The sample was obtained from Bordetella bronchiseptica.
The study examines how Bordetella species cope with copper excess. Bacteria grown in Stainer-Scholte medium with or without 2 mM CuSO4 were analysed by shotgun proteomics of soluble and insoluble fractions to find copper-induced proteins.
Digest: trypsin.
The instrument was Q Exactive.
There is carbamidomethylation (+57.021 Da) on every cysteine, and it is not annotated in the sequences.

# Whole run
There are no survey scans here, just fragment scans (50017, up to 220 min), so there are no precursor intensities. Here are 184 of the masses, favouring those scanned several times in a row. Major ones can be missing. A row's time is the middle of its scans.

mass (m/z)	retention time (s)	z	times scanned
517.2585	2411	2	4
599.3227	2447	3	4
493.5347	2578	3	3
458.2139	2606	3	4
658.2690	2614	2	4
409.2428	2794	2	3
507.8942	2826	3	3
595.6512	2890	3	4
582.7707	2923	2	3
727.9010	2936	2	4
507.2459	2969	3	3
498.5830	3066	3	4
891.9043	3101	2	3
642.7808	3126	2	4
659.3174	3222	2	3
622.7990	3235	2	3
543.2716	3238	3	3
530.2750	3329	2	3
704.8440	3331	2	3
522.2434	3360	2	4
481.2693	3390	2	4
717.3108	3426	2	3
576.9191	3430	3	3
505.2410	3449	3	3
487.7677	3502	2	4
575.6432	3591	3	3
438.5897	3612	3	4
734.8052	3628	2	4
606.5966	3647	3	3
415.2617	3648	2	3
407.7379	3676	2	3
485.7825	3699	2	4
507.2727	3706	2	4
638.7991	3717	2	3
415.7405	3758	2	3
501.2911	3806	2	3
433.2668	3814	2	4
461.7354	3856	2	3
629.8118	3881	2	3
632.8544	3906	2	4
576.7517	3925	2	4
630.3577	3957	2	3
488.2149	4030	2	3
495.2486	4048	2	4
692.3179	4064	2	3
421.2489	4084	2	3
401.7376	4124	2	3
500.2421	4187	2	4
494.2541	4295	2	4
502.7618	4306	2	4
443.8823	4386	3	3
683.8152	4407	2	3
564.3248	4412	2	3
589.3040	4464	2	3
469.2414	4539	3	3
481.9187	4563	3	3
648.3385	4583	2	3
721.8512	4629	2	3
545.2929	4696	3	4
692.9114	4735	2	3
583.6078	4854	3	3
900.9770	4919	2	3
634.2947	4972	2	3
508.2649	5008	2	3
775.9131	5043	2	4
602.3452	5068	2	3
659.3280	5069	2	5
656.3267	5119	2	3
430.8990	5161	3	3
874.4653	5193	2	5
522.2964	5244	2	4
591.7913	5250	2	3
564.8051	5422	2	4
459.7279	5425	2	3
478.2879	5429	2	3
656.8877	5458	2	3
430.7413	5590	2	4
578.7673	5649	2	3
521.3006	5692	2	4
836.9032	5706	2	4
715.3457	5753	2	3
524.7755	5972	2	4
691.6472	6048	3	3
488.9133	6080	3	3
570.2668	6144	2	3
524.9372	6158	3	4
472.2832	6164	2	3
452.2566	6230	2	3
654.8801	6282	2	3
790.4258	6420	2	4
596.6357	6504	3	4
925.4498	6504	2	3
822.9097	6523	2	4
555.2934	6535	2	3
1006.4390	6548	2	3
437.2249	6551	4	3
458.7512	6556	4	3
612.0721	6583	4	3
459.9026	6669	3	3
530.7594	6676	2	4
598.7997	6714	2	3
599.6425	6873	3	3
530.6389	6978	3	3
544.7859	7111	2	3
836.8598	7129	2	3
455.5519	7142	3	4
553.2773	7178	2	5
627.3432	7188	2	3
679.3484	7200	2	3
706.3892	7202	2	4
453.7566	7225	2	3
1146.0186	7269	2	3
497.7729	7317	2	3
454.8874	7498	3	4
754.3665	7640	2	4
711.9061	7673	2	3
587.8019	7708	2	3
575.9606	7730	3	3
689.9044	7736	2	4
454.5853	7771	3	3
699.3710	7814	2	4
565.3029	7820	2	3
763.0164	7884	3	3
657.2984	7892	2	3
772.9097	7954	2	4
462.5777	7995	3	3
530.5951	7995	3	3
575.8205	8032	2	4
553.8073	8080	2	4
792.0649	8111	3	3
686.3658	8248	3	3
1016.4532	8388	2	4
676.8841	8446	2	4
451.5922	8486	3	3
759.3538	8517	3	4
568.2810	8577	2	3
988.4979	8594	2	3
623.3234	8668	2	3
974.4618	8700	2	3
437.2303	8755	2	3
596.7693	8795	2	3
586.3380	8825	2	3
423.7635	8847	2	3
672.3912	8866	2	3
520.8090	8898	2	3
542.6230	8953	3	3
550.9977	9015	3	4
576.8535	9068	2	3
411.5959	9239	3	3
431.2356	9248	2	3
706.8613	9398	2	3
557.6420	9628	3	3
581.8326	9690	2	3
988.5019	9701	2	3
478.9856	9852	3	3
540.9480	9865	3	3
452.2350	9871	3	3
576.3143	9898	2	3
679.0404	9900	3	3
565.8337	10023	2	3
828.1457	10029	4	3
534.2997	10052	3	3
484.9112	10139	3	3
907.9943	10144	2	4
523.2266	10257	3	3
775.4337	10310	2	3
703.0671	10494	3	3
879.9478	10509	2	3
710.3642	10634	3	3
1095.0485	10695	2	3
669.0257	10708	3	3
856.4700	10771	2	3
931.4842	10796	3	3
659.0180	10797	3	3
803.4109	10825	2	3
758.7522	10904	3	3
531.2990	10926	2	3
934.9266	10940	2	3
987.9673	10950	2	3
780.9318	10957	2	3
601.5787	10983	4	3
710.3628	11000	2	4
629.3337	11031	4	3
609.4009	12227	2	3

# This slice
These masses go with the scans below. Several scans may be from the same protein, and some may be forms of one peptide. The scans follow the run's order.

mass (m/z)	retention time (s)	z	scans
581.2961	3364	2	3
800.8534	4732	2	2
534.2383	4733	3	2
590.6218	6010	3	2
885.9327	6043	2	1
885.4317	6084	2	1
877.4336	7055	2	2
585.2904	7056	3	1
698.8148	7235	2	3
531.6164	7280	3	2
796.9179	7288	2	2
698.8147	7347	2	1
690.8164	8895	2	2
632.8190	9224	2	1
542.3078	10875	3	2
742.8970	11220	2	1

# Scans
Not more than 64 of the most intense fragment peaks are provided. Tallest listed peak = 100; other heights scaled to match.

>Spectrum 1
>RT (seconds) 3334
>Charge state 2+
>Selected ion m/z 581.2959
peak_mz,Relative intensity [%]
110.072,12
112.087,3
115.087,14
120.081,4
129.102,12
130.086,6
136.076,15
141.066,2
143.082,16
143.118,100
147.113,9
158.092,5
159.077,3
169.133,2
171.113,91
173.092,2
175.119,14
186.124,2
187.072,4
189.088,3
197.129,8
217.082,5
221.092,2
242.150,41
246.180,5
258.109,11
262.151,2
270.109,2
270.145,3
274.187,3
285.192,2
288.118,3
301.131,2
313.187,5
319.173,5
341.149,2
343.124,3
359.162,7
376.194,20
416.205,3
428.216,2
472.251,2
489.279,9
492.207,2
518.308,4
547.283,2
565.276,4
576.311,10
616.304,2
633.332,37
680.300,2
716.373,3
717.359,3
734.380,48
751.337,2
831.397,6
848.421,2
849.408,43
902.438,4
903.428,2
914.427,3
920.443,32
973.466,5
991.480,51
Peak labels:
175.119,y1
262.151,y2
319.173,y3
376.194,y4
489.279,y5
576.311,y6
633.332,y7
734.380,y8
849.408,y9
920.443,y10
991.480,y11
171.113,b2
242.150,b3
313.187,b4
428.216,b5
158.092,y1-NH3
472.251,y5-NH3
616.304,y7-NH3
716.373,y8-H2O
717.359,y8-NH3
831.397,y9-H2O
416.205,y9-H2O^2
902.438,y10-H2O
973.466,y11-H2O
143.118,a2
285.192,a4
115.087,int AA-CO
141.066,int TG-H2O
143.082,int AA
159.077,int TG
187.072,int AD
189.088,int DT-CO
217.082,int DT
258.109,int AAD
270.109,int ADT-H2O
288.118,int ADT
112.087,Imm-R-NH3
First choice: AVAADTGSIGGSR (prob. 99%)
Protein: Proline--tRNA ligase (proS, Q7WFN9)

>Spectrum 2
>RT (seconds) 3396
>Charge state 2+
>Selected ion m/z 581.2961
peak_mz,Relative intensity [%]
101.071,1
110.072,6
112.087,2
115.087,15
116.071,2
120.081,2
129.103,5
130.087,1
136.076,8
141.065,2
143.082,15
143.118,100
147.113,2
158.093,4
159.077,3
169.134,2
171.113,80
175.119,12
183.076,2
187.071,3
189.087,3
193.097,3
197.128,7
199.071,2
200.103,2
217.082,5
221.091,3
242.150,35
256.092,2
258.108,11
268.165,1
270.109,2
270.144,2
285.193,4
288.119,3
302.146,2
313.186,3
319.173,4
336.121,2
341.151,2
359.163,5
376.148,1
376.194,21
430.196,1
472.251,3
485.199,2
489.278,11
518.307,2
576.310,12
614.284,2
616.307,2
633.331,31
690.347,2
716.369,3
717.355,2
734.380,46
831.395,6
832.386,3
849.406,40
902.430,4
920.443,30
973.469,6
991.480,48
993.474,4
Same precursor as scan 1. Shared peaks include scan 1's y4, y5, y6, y7, y8, y9, y10 and y11.
Peak labels:
175.119,y1
319.173,y3
376.194,y4
489.278,y5
576.310,y6
633.331,y7
734.380,y8
849.406,y9
920.443,y10
991.480,y11
171.113,b2
242.150,b3
313.186,b4
158.093,y1-NH3
302.146,y3-NH3
472.251,y5-NH3
616.307,y7-NH3
716.369,y8-H2O
717.355,y8-NH3
831.395,y9-H2O
832.386,y9-NH3
902.430,y10-H2O
973.469,y11-H2O
143.118,a2
285.193,a4
115.087,int AA-CO
141.065,int TG-H2O
143.082,int AA
159.077,int TG
187.071,int AD
189.087,int DT-CO
199.071,int DT-H2O
217.082,int DT
258.108,int AAD
270.109,int ADT-H2O
288.119,int ADT
112.087,Imm-R-NH3
First choice: AVAADTGSIGGSR (prob. 99%)
Protein: Proline--tRNA ligase (proS, Q7WFN9)

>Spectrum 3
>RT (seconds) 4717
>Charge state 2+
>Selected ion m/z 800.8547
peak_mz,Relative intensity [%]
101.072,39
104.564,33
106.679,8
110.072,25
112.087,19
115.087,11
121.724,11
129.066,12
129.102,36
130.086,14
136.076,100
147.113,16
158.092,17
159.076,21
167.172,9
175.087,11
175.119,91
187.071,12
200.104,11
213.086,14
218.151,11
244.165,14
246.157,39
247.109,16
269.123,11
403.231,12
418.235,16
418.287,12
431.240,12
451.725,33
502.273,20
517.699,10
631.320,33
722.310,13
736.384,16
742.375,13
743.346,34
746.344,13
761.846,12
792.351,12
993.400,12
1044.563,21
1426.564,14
Peak labels:
175.119,y1
431.240,y4
502.273,y5
631.320,y6
746.344,y7
451.725,y8^2
743.346,y13^2
187.071,b2
1426.564,b13
158.092,y1-NH3
159.076,a2
792.351,prec-NH3^2
129.066,int AG
200.104,int AQ
101.072,Imm-Q
112.087,Imm-R-NH3
136.076,Imm-Y
First choice: DAYSFDRDEAGAQR (prob. 99%)
Protein: Proline--tRNA ligase (proS, Q7WFN9)

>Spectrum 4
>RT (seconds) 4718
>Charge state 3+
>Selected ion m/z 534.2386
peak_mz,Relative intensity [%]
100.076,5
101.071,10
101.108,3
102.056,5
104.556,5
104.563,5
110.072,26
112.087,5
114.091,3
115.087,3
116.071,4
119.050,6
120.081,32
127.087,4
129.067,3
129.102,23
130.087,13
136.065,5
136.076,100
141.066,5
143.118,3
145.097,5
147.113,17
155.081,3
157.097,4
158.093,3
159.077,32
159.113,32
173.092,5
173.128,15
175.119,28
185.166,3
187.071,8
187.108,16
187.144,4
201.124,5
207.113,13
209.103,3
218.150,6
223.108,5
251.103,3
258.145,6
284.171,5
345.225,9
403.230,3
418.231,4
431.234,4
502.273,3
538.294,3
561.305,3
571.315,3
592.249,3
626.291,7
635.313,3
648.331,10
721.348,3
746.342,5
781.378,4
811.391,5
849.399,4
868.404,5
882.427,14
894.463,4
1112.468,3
Same neutral mass as scan 3, in a different charge state and at about the same time. The peaks in common include that scan's b2, y1, y4, y5 and y7.
Peak labels:
175.119,y1
431.234,y4
502.273,y5
746.342,y7
626.291,y11^2
187.071,b2
158.093,y1-NH3
159.077,a2
101.071,Imm-Q
102.056,Imm-E
112.087,Imm-R-NH3
120.081,Imm-F
136.076,Imm-Y
First choice: DAYSFDRDEAGAQR (prob. 90%)
Protein: Proline--tRNA ligase (proS, Q7WFN9)

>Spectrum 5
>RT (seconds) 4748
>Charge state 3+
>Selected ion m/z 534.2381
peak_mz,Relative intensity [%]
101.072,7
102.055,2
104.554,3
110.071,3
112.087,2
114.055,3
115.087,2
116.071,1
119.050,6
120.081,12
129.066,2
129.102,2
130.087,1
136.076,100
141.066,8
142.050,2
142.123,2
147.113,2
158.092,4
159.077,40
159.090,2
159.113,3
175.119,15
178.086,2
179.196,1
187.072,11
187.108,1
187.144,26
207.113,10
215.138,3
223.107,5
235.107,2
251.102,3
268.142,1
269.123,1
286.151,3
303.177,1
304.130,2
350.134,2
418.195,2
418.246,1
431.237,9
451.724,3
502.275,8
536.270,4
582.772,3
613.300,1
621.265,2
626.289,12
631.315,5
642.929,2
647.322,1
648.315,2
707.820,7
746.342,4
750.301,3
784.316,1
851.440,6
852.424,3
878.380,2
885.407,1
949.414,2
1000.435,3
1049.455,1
Same precursor as scan 4. Shared peaks include scan 4's b2, y1, y4, y5, y7 and y11^2.
Peak labels:
175.119,y1
303.177,y2
431.237,y4
502.275,y5
631.315,y6
746.342,y7
451.724,y8^2
582.772,y10^2
626.289,y11^2
707.820,y12^2
187.072,b2
350.134,b3
158.092,y1-NH3
286.151,y2-NH3
613.300,y6-H2O
885.407,y8-NH3
1000.435,y9-NH3
159.077,a2
129.066,int AG
207.113,int AY-CO
223.107,int YS-CO
235.107,int AY
251.102,int YS
101.072,Imm-Q
102.055,Imm-E
112.087,Imm-R-NH3
120.081,Imm-F
136.076,Imm-Y
First choice: DAYSFDRDEAGAQR (prob. 99%)
Protein: Proline--tRNA ligase (proS, Q7WFN9)

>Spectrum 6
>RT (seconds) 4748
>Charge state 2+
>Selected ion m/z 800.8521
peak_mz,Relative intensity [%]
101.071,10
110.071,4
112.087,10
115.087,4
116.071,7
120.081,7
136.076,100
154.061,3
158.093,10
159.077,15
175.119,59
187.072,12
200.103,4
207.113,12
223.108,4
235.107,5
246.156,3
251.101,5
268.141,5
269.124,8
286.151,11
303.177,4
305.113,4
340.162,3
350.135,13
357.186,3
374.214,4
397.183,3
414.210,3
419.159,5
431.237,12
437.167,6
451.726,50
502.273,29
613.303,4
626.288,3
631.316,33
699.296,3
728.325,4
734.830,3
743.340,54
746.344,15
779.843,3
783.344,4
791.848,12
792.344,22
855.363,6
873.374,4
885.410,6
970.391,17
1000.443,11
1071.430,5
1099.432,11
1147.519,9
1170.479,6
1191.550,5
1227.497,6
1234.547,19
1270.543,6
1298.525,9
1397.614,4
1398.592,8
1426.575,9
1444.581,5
Same neutral mass as scan 5, at another charge and at about the same time. Recurring here: scan 5's y1, y2, y4, y5, y6, y7, y8^2 and y11^2.
Peak labels:
175.119,y1
303.177,y2
374.214,y3
431.237,y4
502.273,y5
631.316,y6
746.344,y7
451.726,y8^2
626.288,y11^2
743.340,y13^2
187.072,b2
350.135,b3
437.167,b4
855.363,b7
970.391,b8
1099.432,b9
1170.479,b10
1227.497,b11
1298.525,b12
1426.575,b13
158.093,y1-NH3
286.151,y2-NH3
357.186,y3-NH3
414.210,y4-NH3
613.303,y6-H2O
728.325,y7-H2O
885.410,y8-NH3
1000.443,y9-NH3
1147.519,y10-NH3
1234.547,y11-NH3
1397.614,y12-NH3
734.830,y13-NH3^2
419.159,b4-H2O
159.077,a2
1398.592,a13
791.848,prec-H2O^2
792.344,prec-NH3^2
200.103,int AQ
207.113,int AY-CO
223.108,int YS-CO
235.107,int AY
251.101,int YS
101.071,Imm-Q
112.087,Imm-R-NH3
120.081,Imm-F
136.076,Imm-Y
First choice: DAYSFDRDEAGAQR (prob. 99%)
Protein: Proline--tRNA ligase (proS, Q7WFN9)

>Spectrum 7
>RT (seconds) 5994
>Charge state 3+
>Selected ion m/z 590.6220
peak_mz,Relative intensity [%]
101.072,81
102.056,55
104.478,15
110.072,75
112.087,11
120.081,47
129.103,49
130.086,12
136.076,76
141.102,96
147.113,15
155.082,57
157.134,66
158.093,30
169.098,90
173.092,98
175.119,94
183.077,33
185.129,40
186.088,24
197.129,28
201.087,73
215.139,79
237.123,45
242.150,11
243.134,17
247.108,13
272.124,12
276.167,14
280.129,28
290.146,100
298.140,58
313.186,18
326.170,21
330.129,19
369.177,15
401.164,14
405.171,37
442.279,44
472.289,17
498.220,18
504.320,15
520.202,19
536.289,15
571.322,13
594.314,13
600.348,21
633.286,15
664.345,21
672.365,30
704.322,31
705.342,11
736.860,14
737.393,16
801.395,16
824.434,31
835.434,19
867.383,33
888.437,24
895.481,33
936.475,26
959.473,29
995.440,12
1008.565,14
Peak labels:
175.119,y1
276.167,y2
536.289,y4
664.345,y5
888.437,y7
959.473,y8
736.860,y13^2
201.087,b2
298.140,b3
369.177,b4
498.220,b5
158.093,y1-NH3
472.289,y4-CH4SO
600.348,y5-CH4SO
824.434,y7-CH4SO
895.481,y8-CH4SO
1008.565,y9-CH4SO
183.077,b2-H2O
280.129,b3-H2O
102.056,a1
173.092,a2
272.124,int AEA
330.129,int EAE
401.164,int AEAE
101.072,Imm-Q
110.072,Imm-H
112.087,Imm-R-NH3
First choice: EAPAEAEIASHQLM(ox)TR (prob. 99%)
Protein: Proline--tRNA ligase (proS, Q7WFN9)

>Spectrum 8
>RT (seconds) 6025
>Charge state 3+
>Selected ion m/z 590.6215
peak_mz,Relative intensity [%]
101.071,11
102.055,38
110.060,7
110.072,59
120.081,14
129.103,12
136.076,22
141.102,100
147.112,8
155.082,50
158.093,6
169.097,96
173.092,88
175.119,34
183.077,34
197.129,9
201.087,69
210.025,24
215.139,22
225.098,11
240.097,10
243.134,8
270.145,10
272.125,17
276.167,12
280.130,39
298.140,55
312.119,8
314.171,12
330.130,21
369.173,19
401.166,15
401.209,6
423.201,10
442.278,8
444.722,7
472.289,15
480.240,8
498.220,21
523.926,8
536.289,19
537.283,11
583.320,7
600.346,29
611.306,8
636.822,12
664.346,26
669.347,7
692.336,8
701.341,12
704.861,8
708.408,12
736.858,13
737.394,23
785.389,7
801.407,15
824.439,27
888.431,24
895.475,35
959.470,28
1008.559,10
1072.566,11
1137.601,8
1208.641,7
The same precursor as scan 7. Shared peaks include that scan's b5, y1, y2, y4, y5, y7, y8 and y13^2.
Peak labels:
175.119,y1
276.167,y2
423.201,y3
536.289,y4
664.346,y5
801.407,y6
401.209,y6^2
888.431,y7
444.722,y7^2
959.470,y8
480.240,y8^2
1072.566,y9
636.822,y11^2
701.341,y12^2
736.858,y13^2
785.389,y14^2
523.926,y14^3
201.087,b2
298.140,b3
369.173,b4
498.220,b5
158.093,y1-NH3
472.289,y4-CH4SO
600.346,y5-CH4SO
824.439,y7-CH4SO
895.475,y8-CH4SO
1008.559,y9-CH4SO
1137.601,y10-CH4SO
1208.641,y11-CH4SO
669.347,y12-CH4SO^2
692.336,y12-H2O^2
704.861,y13-CH4SO^2
183.077,b2-H2O
280.130,b3-H2O
102.055,a1
173.092,a2
270.145,a3
141.102,int AP-CO
169.097,int AP
215.139,int EI-CO
225.098,int SH
243.134,int EI
272.125,int AEA
312.119,int EAE-H2O
314.171,int AEI
330.130,int EAE
401.166,int AEAE
611.306,int PAEAEI
101.071,Imm-Q
110.072,Imm-H
First choice: EAPAEAEIASHQLM(ox)TR (prob. 99%)
Protein: Proline--tRNA ligase (proS, Q7WFN9)

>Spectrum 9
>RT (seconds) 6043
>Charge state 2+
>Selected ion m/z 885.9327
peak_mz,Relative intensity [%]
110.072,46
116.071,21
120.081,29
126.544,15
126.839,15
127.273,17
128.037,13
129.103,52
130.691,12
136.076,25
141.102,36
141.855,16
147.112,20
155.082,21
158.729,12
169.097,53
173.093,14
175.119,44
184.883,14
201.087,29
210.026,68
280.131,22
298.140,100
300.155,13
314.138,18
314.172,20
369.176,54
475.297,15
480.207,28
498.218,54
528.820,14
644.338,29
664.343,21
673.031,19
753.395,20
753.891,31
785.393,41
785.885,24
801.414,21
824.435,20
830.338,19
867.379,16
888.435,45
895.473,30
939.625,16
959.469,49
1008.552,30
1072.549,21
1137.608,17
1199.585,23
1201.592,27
Peak labels:
175.119,y1
664.343,y5
888.435,y7
959.469,y8
1072.549,y9
1201.592,y10
785.393,y14^2
201.087,b2
298.140,b3
369.176,b4
498.218,b5
824.435,y7-CH4SO
895.473,y8-CH4SO
1008.552,y9-CH4SO
280.131,b3-H2O
480.207,b5-H2O
173.093,a2
141.102,int AP-CO
169.097,int AP
314.172,int AEI
110.072,Imm-H
First choice: EAPAEAEIASHQLM(ox)TR isolated at M+1 (prob. 99%)
Protein: Proline--tRNA ligase (proS, Q7WFN9)

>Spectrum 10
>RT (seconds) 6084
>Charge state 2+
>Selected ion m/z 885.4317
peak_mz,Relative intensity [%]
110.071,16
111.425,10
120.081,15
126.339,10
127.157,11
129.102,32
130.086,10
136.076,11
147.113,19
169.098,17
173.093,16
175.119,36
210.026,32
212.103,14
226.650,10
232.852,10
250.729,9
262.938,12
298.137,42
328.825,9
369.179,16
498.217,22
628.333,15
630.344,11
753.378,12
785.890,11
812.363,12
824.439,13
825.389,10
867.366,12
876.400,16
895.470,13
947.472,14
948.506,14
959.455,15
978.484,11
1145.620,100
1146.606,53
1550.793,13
Same neutral mass as scan 7, at another charge. Shared peaks include that scan's b3, b4, b5, y1 and y8.
Peak labels:
175.119,y1
959.455,y8
298.137,b3
369.179,b4
498.217,b5
895.470,y8-CH4SO
173.093,a2
110.071,Imm-H
First choice: EAPAEAEIASHQLM(ox)TR (prob. 90%)
Protein: Proline--tRNA ligase (proS, Q7WFN9)

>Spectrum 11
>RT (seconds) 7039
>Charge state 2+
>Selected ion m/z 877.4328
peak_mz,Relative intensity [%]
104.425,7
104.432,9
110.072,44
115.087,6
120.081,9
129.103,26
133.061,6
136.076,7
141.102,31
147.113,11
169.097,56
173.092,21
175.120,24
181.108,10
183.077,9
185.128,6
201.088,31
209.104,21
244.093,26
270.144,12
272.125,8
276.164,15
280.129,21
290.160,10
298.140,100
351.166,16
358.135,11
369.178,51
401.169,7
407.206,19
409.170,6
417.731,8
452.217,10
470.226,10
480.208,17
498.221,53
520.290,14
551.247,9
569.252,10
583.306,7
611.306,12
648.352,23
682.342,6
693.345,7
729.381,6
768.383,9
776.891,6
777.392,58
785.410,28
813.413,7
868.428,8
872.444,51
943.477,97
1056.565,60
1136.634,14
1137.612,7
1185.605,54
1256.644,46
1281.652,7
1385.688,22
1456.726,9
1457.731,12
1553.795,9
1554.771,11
Against scan 8, the neutral mass is about 15.99 Da lighter. Shared peaks include that scan's b2, b3, b4, b5, y1 and y2. Shifted by that mass: that scan's y3 to 407.206, y4 to 520.290, y5 to 648.352, y6 to 785.410, y7 to 872.444.
Peak labels:
175.120,y1
276.164,y2
407.206,y3
520.290,y4
648.352,y5
785.410,y6
872.444,y7
943.477,y8
1056.565,y9
1185.605,y10
1256.644,y11
1385.688,y12
693.345,y12^2
1456.726,y13
777.392,y14^2
201.088,b2
298.140,b3
369.178,b4
498.221,b5
569.252,b6
768.383,y6-NH3
183.077,b2-H2O
280.129,b3-H2O
351.166,b4-H2O
480.208,b5-H2O
551.247,b6-H2O
173.092,a2
270.144,a3
470.226,a5
868.428,prec-H2O^2
141.102,int AP-CO
169.097,int AP
185.128,int IA
272.125,int AEA
401.169,int AEAE
611.306,int PAEAEI
110.072,Imm-H
1457.731,y13 13C
First choice: EAPAEAEIASHQLMTR (prob. 99%)
Protein: Proline--tRNA ligase (proS, Q7WFN9)

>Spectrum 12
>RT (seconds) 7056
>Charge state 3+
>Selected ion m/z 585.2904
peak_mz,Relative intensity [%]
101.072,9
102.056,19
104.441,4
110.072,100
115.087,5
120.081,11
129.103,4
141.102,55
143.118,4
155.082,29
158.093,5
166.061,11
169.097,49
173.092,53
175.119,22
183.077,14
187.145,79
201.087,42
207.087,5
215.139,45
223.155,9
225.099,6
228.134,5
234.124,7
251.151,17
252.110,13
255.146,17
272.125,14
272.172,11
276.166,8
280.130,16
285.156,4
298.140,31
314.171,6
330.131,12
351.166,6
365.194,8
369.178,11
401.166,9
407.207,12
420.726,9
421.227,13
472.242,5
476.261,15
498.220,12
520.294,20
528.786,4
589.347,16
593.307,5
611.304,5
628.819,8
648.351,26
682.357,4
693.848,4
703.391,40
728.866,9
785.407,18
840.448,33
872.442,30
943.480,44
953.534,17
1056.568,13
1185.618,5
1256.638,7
Same neutral mass as scan 11, at another charge and at about the same time. Recurring here: scan 11's y3, y4, y5, y6, y7, y8, y9 and y11.
Peak labels:
175.119,y1
276.166,y2
407.207,y3
520.294,y4
648.351,y5
785.407,y6
872.442,y7
943.480,y8
472.242,y8^2
1056.568,y9
528.786,y9^2
593.307,y10^2
1256.638,y11
628.819,y11^2
728.866,y13^2
201.087,b2
298.140,b3
369.178,b4
498.220,b5
158.093,y1-NH3
183.077,b2-H2O
280.130,b3-H2O
351.166,b4-H2O
102.056,a1
173.092,a2
141.102,int AP-CO
169.097,int AP
207.087,int SH-H2O
225.099,int SH
272.125,int AEA
314.171,int AEI
330.131,int EAE
401.166,int AEAE
611.304,int PAEAEI
101.072,Imm-Q
110.072,Imm-H
First choice: EAPAEAEIASHQLMTR (prob. 99%)
Protein: Proline--tRNA ligase (proS, Q7WFN9)
Likely also present: TIIHNLGFPR (2+), giving b2 215.139, y2 272.172, y4 476.261, y5 589.347, y6 703.391, y7 840.448, y8 953.534

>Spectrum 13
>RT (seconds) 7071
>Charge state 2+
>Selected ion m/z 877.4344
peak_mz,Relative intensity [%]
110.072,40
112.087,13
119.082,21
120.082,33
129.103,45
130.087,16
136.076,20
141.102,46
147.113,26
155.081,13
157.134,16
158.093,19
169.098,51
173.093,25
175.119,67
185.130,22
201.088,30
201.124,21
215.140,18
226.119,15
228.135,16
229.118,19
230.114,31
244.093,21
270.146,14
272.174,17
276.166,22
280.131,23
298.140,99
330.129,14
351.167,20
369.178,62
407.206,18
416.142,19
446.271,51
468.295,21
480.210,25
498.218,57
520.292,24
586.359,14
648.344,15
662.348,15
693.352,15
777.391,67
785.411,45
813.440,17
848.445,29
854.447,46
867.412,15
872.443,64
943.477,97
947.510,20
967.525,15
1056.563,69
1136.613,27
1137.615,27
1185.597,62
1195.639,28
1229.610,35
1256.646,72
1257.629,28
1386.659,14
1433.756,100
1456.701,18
The same precursor as scan 11. The peaks in common include that scan's y7, y8, y9, y10, y11, y12^2, y13 and y14^2.
Peak labels:
175.119,y1
276.166,y2
407.206,y3
520.292,y4
648.344,y5
785.411,y6
872.443,y7
943.477,y8
1056.563,y9
1185.597,y10
1256.646,y11
693.352,y12^2
1456.701,y13
777.391,y14^2
201.088,b2
298.140,b3
369.178,b4
498.218,b5
158.093,y1-NH3
280.131,b3-H2O
351.167,b4-H2O
480.210,b5-H2O
173.093,a2
270.146,a3
141.102,int AP-CO
157.134,int IA-CO
169.098,int AP
185.130,int IA
330.129,int EAE
110.072,Imm-H
112.087,Imm-R-NH3
First choice: EAPAEAEIASHQLMTR (prob. 99%)
Protein: Proline--tRNA ligase (proS, Q7WFN9)

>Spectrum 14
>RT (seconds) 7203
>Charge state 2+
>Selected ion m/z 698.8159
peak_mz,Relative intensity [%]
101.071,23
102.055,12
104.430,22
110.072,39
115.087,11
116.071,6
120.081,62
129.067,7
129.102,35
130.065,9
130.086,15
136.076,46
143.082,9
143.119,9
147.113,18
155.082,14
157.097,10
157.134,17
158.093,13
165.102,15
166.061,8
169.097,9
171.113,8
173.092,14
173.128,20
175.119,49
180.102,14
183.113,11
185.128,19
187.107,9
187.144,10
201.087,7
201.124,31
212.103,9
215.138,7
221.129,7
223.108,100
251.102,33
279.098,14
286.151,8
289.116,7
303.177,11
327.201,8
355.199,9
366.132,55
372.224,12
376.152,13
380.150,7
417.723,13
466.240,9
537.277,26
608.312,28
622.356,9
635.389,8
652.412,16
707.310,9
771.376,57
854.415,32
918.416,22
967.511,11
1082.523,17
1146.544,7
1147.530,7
Peak labels:
175.119,y1
303.177,y2
466.240,y3
537.277,y4
608.312,y5
771.376,y6
918.416,y7
251.102,b2
366.132,b3
158.093,y1-NH3
286.151,y2-NH3
854.415,y7-CH4SO
1082.523,y9-CH4SO
223.108,a2
376.152,int DIM(ox)
101.071,Imm-Q
136.076,Imm-Y
First choice: SYDIM(ox)YAAYQR (prob. 99%)
Protein: Proline--tRNA ligase (proS, Q7WFN9)

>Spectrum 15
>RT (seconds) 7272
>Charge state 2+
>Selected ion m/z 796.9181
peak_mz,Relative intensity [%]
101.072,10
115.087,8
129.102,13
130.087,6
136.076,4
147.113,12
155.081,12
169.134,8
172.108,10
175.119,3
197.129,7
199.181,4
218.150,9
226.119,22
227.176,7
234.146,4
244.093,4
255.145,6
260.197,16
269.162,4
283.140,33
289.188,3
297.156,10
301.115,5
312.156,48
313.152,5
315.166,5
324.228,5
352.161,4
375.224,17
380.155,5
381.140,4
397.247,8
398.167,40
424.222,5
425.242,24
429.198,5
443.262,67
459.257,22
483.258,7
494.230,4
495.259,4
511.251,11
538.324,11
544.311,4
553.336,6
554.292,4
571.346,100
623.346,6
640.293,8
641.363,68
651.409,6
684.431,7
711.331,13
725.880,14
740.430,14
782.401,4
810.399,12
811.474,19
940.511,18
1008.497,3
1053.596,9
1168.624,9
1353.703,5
Peak labels:
147.113,y1
218.150,y2
289.188,y3
443.262,y5
544.311,y6
641.363,y7
740.430,y8
811.474,y9
940.511,y10
1053.596,y11
1168.624,y12
1353.703,y14
725.880,y15^2
297.156,b4
129.102,y1-H2O
130.087,y1-NH3
623.346,y7-H2O
115.087,a2
269.162,a4
226.119,int APG
283.140,int PGQ
301.115,int GQD
398.167,int PGQD
424.222,int PTPGA
429.198,int DLEA
495.259,int PTPGAA
511.251,int PGQDL
640.293,int PGQDLE
101.072,Imm-Q
First choice: AAPGQDLEAVPTPGAAK (prob. 99%)
Protein: Proline--tRNA ligase (proS, Q7WFN9)

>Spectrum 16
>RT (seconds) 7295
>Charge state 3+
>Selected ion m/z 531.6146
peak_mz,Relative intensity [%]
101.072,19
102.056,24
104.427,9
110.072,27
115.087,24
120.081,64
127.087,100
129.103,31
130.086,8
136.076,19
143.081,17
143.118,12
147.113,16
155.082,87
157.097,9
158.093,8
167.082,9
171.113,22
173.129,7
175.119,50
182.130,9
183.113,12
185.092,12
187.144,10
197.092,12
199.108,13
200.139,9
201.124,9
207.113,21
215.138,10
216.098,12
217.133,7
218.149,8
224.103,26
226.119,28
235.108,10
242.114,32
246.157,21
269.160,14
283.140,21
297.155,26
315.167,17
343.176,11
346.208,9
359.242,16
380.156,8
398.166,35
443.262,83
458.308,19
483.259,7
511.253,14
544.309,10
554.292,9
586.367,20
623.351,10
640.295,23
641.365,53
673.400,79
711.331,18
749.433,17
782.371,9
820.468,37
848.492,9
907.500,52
The same neutral mass as scan 15, at another charge and at about the same time. Recurring here: scan 15's b4, y1, y2, y5, y6 and y7.
Peak labels:
147.113,y1
218.149,y2
346.208,y4
443.262,y5
544.309,y6
641.365,y7
143.081,b2
297.155,b4
782.371,b8
129.103,y1-H2O
130.086,y1-NH3
200.139,y2-H2O
201.124,y2-NH3
623.351,y7-H2O
115.087,a2
269.160,a4
101.072,Imm-Q
102.056,Imm-E
First choice: AAPGQDLEAVPTPGAAK (prob. 99%)
Protein: Proline--tRNA ligase (proS, Q7WFN9)

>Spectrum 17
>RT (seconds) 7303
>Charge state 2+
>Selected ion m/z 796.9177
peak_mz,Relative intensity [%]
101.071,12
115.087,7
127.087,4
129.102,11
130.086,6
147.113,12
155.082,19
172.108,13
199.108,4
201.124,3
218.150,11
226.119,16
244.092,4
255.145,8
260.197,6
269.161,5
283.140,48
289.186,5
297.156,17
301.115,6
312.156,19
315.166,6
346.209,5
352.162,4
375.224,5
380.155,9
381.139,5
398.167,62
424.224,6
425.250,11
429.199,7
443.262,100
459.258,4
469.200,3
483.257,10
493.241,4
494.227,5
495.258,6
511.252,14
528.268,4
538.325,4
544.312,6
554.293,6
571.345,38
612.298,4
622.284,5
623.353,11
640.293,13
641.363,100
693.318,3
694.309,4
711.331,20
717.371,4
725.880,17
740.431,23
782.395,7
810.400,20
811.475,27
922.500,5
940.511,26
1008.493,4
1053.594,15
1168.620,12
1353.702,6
The same precursor as scan 15. The peaks in common include scan 15's y7, y8, y9, y10, y11, y12, y14 and y15^2.
Peak labels:
147.113,y1
218.150,y2
289.186,y3
346.209,y4
443.262,y5
544.312,y6
641.363,y7
740.431,y8
811.475,y9
940.511,y10
1053.594,y11
1168.620,y12
1353.702,y14
725.880,y15^2
297.156,b4
129.102,y1-H2O
130.086,y1-NH3
201.124,y2-NH3
623.353,y7-H2O
922.500,y10-H2O
717.371,y15-NH3^2
115.087,a2
269.161,a4
127.087,int PG-CO
155.082,int PG
199.108,int PT
226.119,int APG
244.092,int QD
283.140,int PGQ
301.115,int GQD
398.167,int PGQD
429.199,int DLEA
495.258,int PTPGAA
511.252,int PGQDL
640.293,int PGQDLE
101.071,Imm-Q
First choice: AAPGQDLEAVPTPGAAK (prob. 99%)
Protein: Proline--tRNA ligase (proS, Q7WFN9)

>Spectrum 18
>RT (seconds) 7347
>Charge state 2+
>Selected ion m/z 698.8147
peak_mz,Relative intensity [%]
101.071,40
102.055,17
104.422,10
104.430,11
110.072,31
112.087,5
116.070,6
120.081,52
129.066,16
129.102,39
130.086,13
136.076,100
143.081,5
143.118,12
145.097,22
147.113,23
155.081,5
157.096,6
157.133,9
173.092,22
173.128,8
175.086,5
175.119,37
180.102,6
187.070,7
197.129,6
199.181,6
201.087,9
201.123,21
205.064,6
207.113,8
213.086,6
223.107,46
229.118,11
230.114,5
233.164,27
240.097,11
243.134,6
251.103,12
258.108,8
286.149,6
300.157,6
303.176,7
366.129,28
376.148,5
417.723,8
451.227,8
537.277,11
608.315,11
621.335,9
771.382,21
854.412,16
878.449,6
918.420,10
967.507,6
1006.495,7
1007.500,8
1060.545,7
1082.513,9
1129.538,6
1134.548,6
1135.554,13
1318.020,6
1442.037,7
The same precursor as scan 14, but 2 min later. The peaks in common include that scan's b2, b3, y1, y2, y4, y5, y6 and y7.
Peak labels:
175.119,y1
303.176,y2
537.277,y4
608.315,y5
771.382,y6
918.420,y7
251.103,b2
366.129,b3
286.149,y2-NH3
854.412,y7-CH4SO
223.107,a2
101.071,Imm-Q
112.087,Imm-R-NH3
136.076,Imm-Y
First choice: SYDIM(ox)YAAYQR (prob. 99%)
Protein: Proline--tRNA ligase (proS, Q7WFN9)
Likely also present: FIQEQQAVFER (2+), giving y3 451.227, y5 621.335, y8 1006.495, y9 1134.548

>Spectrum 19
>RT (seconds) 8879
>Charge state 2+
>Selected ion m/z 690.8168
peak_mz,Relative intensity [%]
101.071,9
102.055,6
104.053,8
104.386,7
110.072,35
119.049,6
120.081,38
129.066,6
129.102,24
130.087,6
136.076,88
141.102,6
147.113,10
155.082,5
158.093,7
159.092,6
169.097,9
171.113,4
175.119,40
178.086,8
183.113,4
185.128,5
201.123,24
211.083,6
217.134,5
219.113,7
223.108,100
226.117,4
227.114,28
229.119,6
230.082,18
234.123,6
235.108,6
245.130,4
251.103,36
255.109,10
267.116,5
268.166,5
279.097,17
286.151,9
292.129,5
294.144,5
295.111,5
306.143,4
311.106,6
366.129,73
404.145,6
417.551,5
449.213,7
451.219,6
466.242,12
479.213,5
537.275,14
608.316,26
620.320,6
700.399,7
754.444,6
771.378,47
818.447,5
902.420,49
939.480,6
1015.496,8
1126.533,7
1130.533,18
Against scan 18, the neutral mass is about 16.00 Da lighter. Shared peaks include that scan's b2, b3, y1, y4, y5 and y6. Shifted by that mass: that scan's y7 to 902.420.
Peak labels:
175.119,y1
466.242,y3
537.275,y4
608.316,y5
771.378,y6
902.420,y7
1015.496,y8
1130.533,y9
251.103,b2
366.129,b3
479.213,b4
158.093,y1-NH3
286.151,y2-NH3
449.213,y3-NH3
223.108,a2
451.219,a4
201.123,int DI-CO
229.119,int DI
235.108,int YA
245.130,int IM
267.116,int MY-CO
279.097,int YD
292.129,int YQ
295.111,int MY
306.143,int YAA
101.071,Imm-Q
104.053,Imm-M
136.076,Imm-Y
First choice: SYDIMYAAYQR (prob. 99%)
Protein: Proline--tRNA ligase (proS, Q7WFN9)

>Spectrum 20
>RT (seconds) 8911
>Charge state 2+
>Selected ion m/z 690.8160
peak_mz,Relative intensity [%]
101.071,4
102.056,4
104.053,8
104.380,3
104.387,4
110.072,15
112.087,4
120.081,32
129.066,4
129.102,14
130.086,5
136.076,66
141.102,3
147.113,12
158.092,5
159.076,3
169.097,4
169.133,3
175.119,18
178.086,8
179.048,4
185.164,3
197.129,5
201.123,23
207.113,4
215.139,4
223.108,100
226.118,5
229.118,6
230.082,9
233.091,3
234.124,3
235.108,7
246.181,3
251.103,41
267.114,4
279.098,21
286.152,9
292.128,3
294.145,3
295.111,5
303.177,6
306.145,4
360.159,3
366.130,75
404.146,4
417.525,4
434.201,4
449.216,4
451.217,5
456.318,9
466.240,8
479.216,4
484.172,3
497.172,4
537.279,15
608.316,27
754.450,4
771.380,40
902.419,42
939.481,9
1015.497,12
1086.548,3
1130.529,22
The same precursor as scan 19. The peaks in common include scan 19's y1, y3, y4, y5, y6, y7, y8 and y9.
Peak labels:
175.119,y1
303.177,y2
466.240,y3
537.279,y4
608.316,y5
771.380,y6
902.419,y7
1015.497,y8
1130.529,y9
251.103,b2
366.130,b3
479.216,b4
158.092,y1-NH3
286.152,y2-NH3
449.216,y3-NH3
233.091,b2-H2O
223.108,a2
451.217,a4
201.123,int DI-CO
207.113,int YA-CO
229.118,int DI
235.108,int YA
267.114,int MY-CO
279.098,int YD
292.128,int YQ
295.111,int MY
306.145,int YAA
360.159,int DIM
434.201,int AAYQ
101.071,Imm-Q
104.053,Imm-M
112.087,Imm-R-NH3
136.076,Imm-Y
First choice: SYDIMYAAYQR (prob. 99%)
Protein: Proline--tRNA ligase (proS, Q7WFN9)

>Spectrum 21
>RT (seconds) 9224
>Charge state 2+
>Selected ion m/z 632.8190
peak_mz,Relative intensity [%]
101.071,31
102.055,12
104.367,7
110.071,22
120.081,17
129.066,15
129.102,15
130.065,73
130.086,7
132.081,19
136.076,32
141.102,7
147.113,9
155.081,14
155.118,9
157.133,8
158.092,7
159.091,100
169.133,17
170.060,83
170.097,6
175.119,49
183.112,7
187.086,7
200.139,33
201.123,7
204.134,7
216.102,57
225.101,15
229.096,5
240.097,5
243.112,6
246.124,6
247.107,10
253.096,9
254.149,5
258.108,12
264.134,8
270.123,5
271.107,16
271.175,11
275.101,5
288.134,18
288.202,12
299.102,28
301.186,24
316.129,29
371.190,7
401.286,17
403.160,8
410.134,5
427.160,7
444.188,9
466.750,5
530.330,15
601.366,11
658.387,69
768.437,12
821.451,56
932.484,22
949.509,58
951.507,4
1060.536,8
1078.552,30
Peak labels:
175.119,y1
288.202,y2
401.286,y3
530.330,y4
601.366,y5
301.186,y5^2
658.387,y6
821.451,y7
949.509,y8
1078.552,y9
316.129,b2
444.188,b3
158.092,y1-NH3
271.175,y2-NH3
932.484,y8-NH3
466.750,y8-NH3^2
1060.536,y9-H2O
427.160,b3-NH3
288.134,a2
129.066,int GA
240.097,int EQ-H2O
258.108,int EQ
371.190,int GAEL
101.071,Imm-Q
102.055,Imm-E
136.076,Imm-Y
159.091,Imm-W
First choice: WEQYGAELLR (prob. 99%)
Protein: Proline--tRNA ligase (proS, Q7WFN9)

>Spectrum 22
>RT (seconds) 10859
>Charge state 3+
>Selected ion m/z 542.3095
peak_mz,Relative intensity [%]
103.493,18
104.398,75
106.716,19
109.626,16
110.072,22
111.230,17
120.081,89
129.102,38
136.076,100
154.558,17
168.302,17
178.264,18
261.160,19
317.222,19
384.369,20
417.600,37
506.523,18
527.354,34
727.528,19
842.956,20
Peak labels:
317.222,y3
527.354,y5
129.102,y1-H2O
136.076,Imm-Y
First choice: KLAGGIYTYMPLGLK (prob. 60%)
Protein: Proline--tRNA ligase (proS, Q7WFN9), if the peptide is right

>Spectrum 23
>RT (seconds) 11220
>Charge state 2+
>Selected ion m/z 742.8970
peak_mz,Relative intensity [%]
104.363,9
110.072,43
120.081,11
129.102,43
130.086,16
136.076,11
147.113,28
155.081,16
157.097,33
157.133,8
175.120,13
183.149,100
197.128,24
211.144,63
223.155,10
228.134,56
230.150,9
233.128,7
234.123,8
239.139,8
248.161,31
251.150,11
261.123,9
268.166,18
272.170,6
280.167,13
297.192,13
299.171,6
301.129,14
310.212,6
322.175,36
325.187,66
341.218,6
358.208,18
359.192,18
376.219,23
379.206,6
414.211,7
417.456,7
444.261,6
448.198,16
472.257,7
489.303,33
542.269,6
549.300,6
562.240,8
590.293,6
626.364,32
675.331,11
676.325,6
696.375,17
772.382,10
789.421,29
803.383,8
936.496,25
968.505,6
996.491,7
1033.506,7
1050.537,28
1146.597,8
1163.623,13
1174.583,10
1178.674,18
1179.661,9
Peak labels:
147.113,y1
248.161,y2
376.219,y3
489.303,y4
626.364,y5
789.421,y6
936.496,y7
1050.537,y8
1163.623,y9
322.175,b3
549.300,b5
696.375,b6
996.491,b8
129.102,y1-H2O
130.086,y1-NH3
230.150,y2-H2O
358.208,y3-H2O
359.192,y3-NH3
1033.506,y8-NH3
1146.597,y9-NH3
197.128,a2
968.505,a8
183.149,int LP-CO
211.144,int LP
223.155,int HI-CO
228.134,int LN
251.150,int HI
301.129,int YH
325.187,int PLN
379.206,int HIQ
414.211,int YHI
448.198,int FYH
472.257,int PLNF
542.269,int YHIQ
562.240,int NFYH
772.382,int PLNFYH
110.072,Imm-H
120.081,Imm-F
136.076,Imm-Y
First choice: (pyro)-QLPLNFYHIQTK (prob. 99%)
Protein: Proline--tRNA ligase (proS, Q7WFN9)

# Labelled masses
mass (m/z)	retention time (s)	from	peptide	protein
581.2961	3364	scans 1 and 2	AVAADTGSIGGSR	proS
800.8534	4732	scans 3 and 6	DAYSFDRDEAGAQR	proS
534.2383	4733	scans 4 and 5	DAYSFDRDEAGAQR	proS
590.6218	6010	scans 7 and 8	EAPAEAEIASHQLM(ox)TR	proS
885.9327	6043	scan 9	EAPAEAEIASHQLM(ox)TR isolated at M+1	proS
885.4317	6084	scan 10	EAPAEAEIASHQLM(ox)TR	proS
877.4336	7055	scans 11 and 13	EAPAEAEIASHQLMTR	proS
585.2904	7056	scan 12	EAPAEAEIASHQLMTR	proS
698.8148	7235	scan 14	SYDIM(ox)YAAYQR	proS
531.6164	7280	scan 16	AAPGQDLEAVPTPGAAK	proS
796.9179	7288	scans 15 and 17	AAPGQDLEAVPTPGAAK	proS
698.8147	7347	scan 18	SYDIM(ox)YAAYQR	proS
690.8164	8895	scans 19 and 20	SYDIMYAAYQR	proS
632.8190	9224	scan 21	WEQYGAELLR	proS
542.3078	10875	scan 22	KLAGGIYTYMPLGLK (uncertain)	proS, if the peptide is right
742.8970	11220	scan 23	(pyro)-QLPLNFYHIQTK	proS

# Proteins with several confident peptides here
- Scans 1, 2, 3, 4, 5, 6, 7, 8, 9, 10, 11, 12, 13, 14, 15, 16, 17, 18, 19, 20, 21 and 23: 7 peptides of Proline--tRNA ligase (proS, Q7WFN9). These scans cover residues 13-28, 86-95, 127-138, 159-183, 194-206 and 246-262 of its 576 residues. Scan 22 may belong here too.